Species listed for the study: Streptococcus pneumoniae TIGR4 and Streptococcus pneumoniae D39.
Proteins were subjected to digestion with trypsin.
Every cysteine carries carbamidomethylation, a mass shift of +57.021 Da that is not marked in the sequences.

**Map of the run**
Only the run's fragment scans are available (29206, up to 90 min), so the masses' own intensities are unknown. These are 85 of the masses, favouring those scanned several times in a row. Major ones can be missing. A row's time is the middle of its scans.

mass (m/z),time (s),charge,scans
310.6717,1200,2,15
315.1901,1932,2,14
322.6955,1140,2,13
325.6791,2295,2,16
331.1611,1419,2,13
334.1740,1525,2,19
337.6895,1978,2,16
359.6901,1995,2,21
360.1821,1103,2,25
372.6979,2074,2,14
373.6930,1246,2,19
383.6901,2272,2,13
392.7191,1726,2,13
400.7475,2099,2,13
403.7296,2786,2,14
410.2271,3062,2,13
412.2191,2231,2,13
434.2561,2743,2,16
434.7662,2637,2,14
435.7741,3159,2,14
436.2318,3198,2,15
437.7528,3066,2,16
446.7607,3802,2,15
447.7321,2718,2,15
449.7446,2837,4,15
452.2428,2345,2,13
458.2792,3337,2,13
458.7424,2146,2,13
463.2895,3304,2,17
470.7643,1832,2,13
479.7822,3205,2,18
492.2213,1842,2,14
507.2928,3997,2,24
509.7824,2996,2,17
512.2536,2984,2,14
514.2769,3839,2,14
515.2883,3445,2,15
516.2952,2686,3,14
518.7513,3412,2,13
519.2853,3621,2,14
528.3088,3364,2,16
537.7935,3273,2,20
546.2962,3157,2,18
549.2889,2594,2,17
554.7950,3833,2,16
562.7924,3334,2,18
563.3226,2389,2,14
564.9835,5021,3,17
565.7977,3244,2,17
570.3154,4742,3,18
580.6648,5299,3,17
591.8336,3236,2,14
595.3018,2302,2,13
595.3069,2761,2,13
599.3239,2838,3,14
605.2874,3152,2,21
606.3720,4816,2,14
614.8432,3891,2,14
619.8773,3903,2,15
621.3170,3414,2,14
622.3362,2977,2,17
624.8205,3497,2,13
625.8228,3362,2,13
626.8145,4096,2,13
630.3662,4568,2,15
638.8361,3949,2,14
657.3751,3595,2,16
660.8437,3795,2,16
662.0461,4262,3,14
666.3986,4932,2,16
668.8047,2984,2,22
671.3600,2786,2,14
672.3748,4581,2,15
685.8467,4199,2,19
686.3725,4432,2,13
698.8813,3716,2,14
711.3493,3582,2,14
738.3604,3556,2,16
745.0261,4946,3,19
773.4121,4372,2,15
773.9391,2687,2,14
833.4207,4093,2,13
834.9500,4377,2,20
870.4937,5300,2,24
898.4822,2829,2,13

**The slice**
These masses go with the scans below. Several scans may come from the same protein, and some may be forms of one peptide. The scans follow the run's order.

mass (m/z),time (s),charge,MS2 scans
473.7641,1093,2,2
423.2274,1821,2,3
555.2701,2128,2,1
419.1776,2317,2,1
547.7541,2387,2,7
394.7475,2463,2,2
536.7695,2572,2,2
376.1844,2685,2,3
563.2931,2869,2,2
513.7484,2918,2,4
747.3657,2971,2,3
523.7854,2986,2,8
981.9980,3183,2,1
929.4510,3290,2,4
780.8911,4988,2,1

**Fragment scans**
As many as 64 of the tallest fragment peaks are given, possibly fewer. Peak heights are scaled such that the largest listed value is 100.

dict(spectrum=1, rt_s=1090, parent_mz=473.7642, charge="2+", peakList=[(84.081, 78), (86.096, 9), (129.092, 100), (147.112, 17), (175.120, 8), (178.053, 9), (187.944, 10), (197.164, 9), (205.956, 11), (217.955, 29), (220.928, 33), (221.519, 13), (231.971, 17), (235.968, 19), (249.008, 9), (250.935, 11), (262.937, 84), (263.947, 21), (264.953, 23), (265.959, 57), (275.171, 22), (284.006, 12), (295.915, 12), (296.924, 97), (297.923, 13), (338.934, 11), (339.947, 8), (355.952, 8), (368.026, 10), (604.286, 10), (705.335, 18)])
Fragment matches: y1 +K = 147.112 | y3 +GA = 275.171 | y6 +EAE = 604.286 | y7 +T = 705.335 | K-NH3 immonium = 84.081 | L/I immonium = 86.096
Proposed peptide: KLTEAEGAK
How sure: 90%
Source protein: Cell wall surface anchor family protein (SP_0463, A0A0H2UNM7)

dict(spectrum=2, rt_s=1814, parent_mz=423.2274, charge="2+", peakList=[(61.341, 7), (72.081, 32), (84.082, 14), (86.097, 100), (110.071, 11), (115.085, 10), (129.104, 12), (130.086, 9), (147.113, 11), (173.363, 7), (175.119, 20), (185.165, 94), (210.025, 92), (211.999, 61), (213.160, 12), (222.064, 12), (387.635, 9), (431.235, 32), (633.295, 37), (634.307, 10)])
Fragment matches: y1 +R = 175.119 | y4 +AQG = 431.235 | y6 +SD = 633.295 | b2 +LV = 213.160 | a2 = 185.165 | V immonium = 72.081 | L/I immonium = 86.097
Proposed peptide: LVSDAQGR
How sure: 90%
Source protein: Cell wall surface anchor family protein (SP_0463, A0A0H2UNM7)

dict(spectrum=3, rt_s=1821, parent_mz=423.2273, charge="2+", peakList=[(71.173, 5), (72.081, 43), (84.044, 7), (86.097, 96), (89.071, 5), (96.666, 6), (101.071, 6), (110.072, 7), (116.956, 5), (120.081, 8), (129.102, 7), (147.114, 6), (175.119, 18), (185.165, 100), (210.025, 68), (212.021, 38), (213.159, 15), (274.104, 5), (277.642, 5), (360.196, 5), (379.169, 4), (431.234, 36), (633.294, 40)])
Same precursor as scan 2 and at about the same time. The peaks in common include that scan's b2, y1, y4 and y6.
Fragment matches: y1 +R = 175.119 | y3 +QG = 360.196 | y4 +A = 431.234 | y6 +SD = 633.294 | b2 +LV = 213.159 | a2 = 185.165 | internal-SDA = 274.104 | V immonium = 72.081 | Q-NH3 immonium = 84.044 | L/I immonium = 86.097 | Q immonium = 101.071
Proposed peptide: LVSDAQGR
How sure: 98%
Source protein: Cell wall surface anchor family protein (SP_0463, A0A0H2UNM7)

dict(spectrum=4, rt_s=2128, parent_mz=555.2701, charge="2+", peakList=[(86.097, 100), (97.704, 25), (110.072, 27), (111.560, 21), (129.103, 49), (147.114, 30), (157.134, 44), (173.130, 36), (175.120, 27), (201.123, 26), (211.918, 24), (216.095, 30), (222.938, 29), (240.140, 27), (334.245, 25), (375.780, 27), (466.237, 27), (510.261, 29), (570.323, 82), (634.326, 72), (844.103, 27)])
Fragment matches: y1 +K = 147.114 | y4 +TAM[Oxidation] = 466.237 | y6 +PA = 634.326 | b2 +LS = 201.123 | y1-H2O = 129.103 | y6-CH4SO = 570.323 | a2 = 173.130 | L/I immonium = 86.097
Proposed peptide: LSGAM[Oxidation]PATAM[Oxidation]K
How sure: 90%
Source protein: Cell wall surface anchor family protein (SP_0463, A0A0H2UNM7)

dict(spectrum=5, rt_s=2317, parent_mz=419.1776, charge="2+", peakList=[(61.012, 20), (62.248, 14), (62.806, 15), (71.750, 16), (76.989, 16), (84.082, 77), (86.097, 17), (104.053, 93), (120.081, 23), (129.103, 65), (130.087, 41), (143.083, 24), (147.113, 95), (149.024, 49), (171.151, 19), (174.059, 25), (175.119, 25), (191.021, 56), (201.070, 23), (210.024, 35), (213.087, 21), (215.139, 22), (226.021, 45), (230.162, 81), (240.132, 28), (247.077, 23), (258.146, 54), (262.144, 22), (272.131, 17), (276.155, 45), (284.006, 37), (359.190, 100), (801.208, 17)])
Fragment matches: y1 +K = 147.113 | y2 +D = 262.144 | y3 +P = 359.190 | b2 +MD = 247.077 | y1-H2O = 129.103 | y1-NH3 = 130.087 | K-NH3 immonium = 84.082 | M immonium = 104.053
Proposed peptide: MDMTPDK
How sure: 90%
Source protein: RNA polymerase sigma factor SigA (sigA, P0A4I9)

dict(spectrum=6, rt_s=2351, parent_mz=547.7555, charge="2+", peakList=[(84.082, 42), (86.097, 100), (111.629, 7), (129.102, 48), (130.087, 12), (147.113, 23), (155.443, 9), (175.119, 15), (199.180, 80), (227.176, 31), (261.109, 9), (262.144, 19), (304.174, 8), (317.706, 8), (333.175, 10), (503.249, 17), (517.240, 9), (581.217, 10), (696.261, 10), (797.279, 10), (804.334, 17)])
Fragment matches: y1 +K = 147.113 | y2 +D = 262.144 | y5 +GDM[Oxidation] = 581.217 | y6 +D = 696.261 | b2 +LL = 227.176 | y1-H2O = 129.102 | y1-NH3 = 130.087 | y8-CH4SO = 804.334 | a2 = 199.180 | K-NH3 immonium = 84.082 | L/I immonium = 86.097
Proposed peptide: LLATDGDM[Oxidation]DK
How sure: 99%
Source protein: Cell wall surface anchor family protein (SP_0463, A0A0H2UNM7)

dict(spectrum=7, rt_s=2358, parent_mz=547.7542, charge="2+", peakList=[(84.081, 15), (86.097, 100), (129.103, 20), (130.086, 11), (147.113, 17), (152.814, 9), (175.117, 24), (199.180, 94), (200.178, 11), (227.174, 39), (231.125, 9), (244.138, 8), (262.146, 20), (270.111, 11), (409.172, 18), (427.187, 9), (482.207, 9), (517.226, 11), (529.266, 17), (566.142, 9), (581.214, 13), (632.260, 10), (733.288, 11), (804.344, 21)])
Same precursor as scan 6 and at about the same time. Recurring here: scan 6's b2, y1 and y5.
Fragment matches: y1 +K = 147.113 | y3 +M[Oxidation]D = 409.172 | y5 +GD = 581.214 | b2 +LL = 227.174 | y1-H2O = 129.103 | y1-NH3 = 130.086 | y5-CH4SO = 517.226 | y9-H2O++ = 482.207 | a2 = 199.180 | K-NH3 immonium = 84.081 | L/I immonium = 86.097
Proposed peptide: LLATDGDM[Oxidation]DK
How sure: 90%
Source protein: Cell wall surface anchor family protein (SP_0463, A0A0H2UNM7)

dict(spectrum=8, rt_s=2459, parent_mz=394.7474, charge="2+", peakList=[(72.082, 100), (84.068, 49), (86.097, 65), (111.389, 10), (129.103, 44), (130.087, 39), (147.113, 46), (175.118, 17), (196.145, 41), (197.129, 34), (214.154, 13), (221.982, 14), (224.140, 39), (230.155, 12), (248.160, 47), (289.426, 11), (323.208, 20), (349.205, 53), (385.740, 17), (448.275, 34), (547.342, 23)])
Fragment matches: y1 +K = 147.113 | y2 +T = 248.160 | y3 +T = 349.205 | y4 +V = 448.275 | y5 +V = 547.342 | y1-H2O = 129.103 | y1-NH3 = 130.087 | b2-H2O = 224.140 | b3-H2O = 323.208 | a2 = 214.154 | precursor-H2O++ = 385.740 | V immonium = 72.082 | L/I immonium = 86.097
Proposed peptide: QLVVTTK
How sure: 99%
Source protein: Cell wall surface anchor family protein (SP_0463, A0A0H2UNM7)

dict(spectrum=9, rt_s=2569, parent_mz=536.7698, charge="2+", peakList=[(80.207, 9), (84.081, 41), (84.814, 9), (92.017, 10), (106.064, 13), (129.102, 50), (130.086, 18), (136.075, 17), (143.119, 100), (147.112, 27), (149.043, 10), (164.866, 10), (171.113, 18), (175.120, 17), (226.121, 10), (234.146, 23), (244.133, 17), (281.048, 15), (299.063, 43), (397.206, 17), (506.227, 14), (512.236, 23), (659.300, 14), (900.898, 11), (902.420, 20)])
Fragment matches: y1 +K = 147.112 | y2 +S = 234.146 | y3 +Y = 397.206 | y4 +D = 512.236 | y5 +F = 659.300 | y7 +DK = 902.420 | b2 +AV = 171.113 | y1-H2O = 129.102 | y1-NH3 = 130.086 | a2 = 143.119 | K-NH3 immonium = 84.081 | Y immonium = 136.075
Proposed peptide: AVDKFDYSK
How sure: 99%
Source protein: RNA polymerase sigma factor SigA (sigA, P0A4I9)

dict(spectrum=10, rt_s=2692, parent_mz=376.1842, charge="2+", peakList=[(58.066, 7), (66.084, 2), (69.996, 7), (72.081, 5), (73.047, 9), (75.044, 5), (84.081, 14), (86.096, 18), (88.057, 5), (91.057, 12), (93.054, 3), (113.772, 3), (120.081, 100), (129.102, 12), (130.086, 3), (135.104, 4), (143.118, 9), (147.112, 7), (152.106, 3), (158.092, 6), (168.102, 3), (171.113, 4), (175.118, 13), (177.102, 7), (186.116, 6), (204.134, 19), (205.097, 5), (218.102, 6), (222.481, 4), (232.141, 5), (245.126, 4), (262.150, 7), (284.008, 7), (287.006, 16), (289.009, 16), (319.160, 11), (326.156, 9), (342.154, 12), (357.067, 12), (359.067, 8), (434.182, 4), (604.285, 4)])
Fragment matches: y1 +K = 147.112 | y2 +G = 204.134 | y3 +D = 319.160 | y4 +D = 434.182 | y6 +GL = 604.285 | b2 +FG = 205.097 | y1-H2O = 129.102 | y1-NH3 = 130.086 | a2 = 177.102 | internal-GL-CO = 143.118 | internal-GL = 171.113 | K-NH3 immonium = 84.081 | L/I immonium = 86.096 | F immonium = 120.081
Proposed peptide: FGLDDGK
How sure: 99%
Source protein: RNA polymerase sigma factor SigA (sigA, P0A4I9)

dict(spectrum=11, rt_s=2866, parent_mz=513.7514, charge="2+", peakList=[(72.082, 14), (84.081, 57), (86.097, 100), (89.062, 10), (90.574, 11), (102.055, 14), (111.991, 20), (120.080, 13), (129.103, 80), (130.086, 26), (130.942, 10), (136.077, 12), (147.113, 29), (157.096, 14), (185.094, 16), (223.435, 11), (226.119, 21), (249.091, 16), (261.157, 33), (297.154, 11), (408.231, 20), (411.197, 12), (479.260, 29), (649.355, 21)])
Fragment matches: y1 +K = 147.113 | y2 +N = 261.157 | y3 +F = 408.231 | y4 +A = 479.260 | y6 +GL = 649.355 | b2 +M[Oxidation]T = 249.091 | y1-H2O = 129.103 | y1-NH3 = 130.086 | b2-CH4SO = 185.094 | K-NH3 immonium = 84.081 | L/I immonium = 86.097 | E immonium = 102.055 | F immonium = 120.080
Proposed peptide: M[Oxidation]TEGLAFNK
How sure: 99%
Source protein: Cell wall surface anchor family protein (SP_0463, A0A0H2UNM7)

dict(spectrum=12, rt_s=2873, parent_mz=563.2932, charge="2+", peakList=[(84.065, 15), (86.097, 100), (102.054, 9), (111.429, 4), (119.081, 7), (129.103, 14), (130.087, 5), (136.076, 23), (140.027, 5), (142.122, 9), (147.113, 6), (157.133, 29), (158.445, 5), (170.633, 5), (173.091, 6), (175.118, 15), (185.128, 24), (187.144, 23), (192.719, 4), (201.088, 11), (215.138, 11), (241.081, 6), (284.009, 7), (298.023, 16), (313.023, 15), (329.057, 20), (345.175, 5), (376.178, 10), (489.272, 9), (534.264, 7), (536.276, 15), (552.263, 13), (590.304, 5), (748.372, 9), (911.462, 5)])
Fragment matches: y1 +K = 147.113 | y3 +ND = 376.178 | y4 +L = 489.272 | y5 +T = 590.304 | y7 +SA = 748.372 | y8 +Y = 911.462 | b2 +IT = 215.138 | b5 +YSA = 536.276 | y1-H2O = 129.103 | y1-NH3 = 130.087 | a2 = 187.144 | internal-AT = 173.091 | L/I immonium = 86.097 | Y immonium = 136.076
Proposed peptide: ITYSATLNDK
How sure: 99%
Source protein: Cell wall surface anchor family protein (SP_0463, A0A0H2UNM7)

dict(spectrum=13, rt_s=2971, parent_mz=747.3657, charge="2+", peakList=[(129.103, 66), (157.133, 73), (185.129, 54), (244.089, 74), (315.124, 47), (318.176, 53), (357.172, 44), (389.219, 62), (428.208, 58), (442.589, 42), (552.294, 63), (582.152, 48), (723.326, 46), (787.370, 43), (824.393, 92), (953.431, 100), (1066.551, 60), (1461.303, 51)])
Fragment matches: y3 +GNK = 318.176 | y4 +A = 389.219 | y8 = 824.393 | y9 +E = 953.431 | b2 +IA = 185.129 | b4 +NE = 428.208 | y1-H2O = 129.103 | a2 = 157.133
Proposed peptide: IANELETGNYAGNK
How sure: 90%
Source protein: Cell wall surface anchor family protein (SP_0463, A0A0H2UNM7)

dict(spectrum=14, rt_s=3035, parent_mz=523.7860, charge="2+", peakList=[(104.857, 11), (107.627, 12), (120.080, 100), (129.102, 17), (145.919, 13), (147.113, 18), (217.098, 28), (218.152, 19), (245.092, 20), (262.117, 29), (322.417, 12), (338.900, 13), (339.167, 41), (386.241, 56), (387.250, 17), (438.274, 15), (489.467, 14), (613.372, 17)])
Fragment matches: y1 +K = 147.113 | y2 +A = 218.152 | y4 +PA = 386.241 | y6 +NL = 613.372 | b2 +FN = 262.117 | y1-H2O = 129.102 | b2-NH3 = 245.092 | F immonium = 120.080
Proposed peptide: FNTANLPAAK
How sure: 99%
Source protein: Cell wall surface anchor family protein (SP_0463, A0A0H2UNM7)

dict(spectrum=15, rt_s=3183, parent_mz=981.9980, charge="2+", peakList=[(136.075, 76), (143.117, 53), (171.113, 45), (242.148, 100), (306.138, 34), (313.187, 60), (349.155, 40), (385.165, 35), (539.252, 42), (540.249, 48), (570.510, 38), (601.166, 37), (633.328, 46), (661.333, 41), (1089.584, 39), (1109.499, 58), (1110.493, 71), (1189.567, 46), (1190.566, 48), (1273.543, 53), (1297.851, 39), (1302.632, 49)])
Fragment matches: y5 = 633.328 | y10 = 1189.567 | b2 +AV = 171.113 | b3 +A = 242.148 | b4 +A = 313.187 | b7 +YNA = 661.333 | a2 = 143.117 | Y immonium = 136.075 | y10 isotope = 1190.566
Proposed peptide: AVAAYNALTAQQQTQQEK
How sure: 90%
Source protein: Cell wall surface anchor family protein (SP_0463, A0A0H2UNM7)

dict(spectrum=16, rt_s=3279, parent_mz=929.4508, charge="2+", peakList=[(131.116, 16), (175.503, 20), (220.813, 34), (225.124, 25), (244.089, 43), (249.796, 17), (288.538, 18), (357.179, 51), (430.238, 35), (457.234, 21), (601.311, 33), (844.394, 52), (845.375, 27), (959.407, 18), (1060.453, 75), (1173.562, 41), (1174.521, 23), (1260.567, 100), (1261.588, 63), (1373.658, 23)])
Fragment matches: y4 = 430.238 | y6 +GN = 601.311 | y8 +NE = 844.394 | y9 +D = 959.407 | y10 +T = 1060.453 | y11 +I = 1173.562 | y12 +S = 1260.567 | y13 +I = 1373.658 | b3 +IQD = 357.179 | b2-NH3 = 225.124 | internal-QD = 244.089
Proposed peptide: IQDAGISITDNEGNPSAR
How sure: 99%
Source protein: RNA polymerase sigma factor SigA (sigA, P0A4I9)

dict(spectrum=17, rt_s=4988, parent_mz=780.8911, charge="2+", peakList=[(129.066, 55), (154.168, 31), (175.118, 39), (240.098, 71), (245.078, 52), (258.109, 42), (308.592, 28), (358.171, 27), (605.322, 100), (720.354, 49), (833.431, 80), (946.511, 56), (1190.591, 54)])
Fragment matches: y1 +R = 175.118 | y5 = 605.322 | y6 +D = 720.354 | y7 +L = 833.431 | y8 +I = 946.511 | y10 +DE = 1190.591 | b2 +EQ = 258.109 | b2-H2O = 240.098 | internal-DE = 245.078
Proposed peptide: EQLDEILDTLTDR
How sure: 99%
Source protein: RNA polymerase sigma factor SigA (sigA, P0A4I9)

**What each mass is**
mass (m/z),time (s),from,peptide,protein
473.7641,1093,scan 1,KLTEAEGAK,Cell wall surface anchor family protein (A0A0H2UNM7)
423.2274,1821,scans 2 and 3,LVSDAQGR,Cell wall surface anchor family protein (A0A0H2UNM7)
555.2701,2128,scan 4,LSGAM[Oxidation]PATAM[Oxidation]K,Cell wall surface anchor family protein (A0A0H2UNM7)
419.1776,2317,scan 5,MDMTPDK,sigA
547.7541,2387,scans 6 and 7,LLATDGDM[Oxidation]DK,Cell wall surface anchor family protein (A0A0H2UNM7)
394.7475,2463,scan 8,QLVVTTK,Cell wall surface anchor family protein (A0A0H2UNM7)
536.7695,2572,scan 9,AVDKFDYSK,sigA
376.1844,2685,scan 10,FGLDDGK,sigA
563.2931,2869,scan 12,ITYSATLNDK,Cell wall surface anchor family protein (A0A0H2UNM7)
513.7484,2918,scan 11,M[Oxidation]TEGLAFNK,Cell wall surface anchor family protein (A0A0H2UNM7)
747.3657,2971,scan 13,IANELETGNYAGNK,Cell wall surface anchor family protein (A0A0H2UNM7)
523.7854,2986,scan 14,FNTANLPAAK,Cell wall surface anchor family protein (A0A0H2UNM7)
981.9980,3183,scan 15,AVAAYNALTAQQQTQQEK,Cell wall surface anchor family protein (A0A0H2UNM7)
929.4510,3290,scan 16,IQDAGISITDNEGNPSAR,sigA
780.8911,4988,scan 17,EQLDEILDTLTDR,sigA

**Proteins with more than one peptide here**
- Scans 1, 2, 3, 4, 6, 7, 8, 11, 12, 13, 14 and 15: 10 peptides of Cell wall surface anchor family protein (SP_0463, A0A0H2UNM7). These scans cover residues 42-65, 109-138, 243-251, 300-309, 491-497, 503-520 and 555-562 of its 665 residues.
- Scans 5, 9, 10, 16 and 17: 5 peptides of RNA polymerase sigma factor SigA (sigA, P0A4I9). These scans cover residues 55-72, 171-179, 243-249, 298-310 and 319-325 of its 369 residues.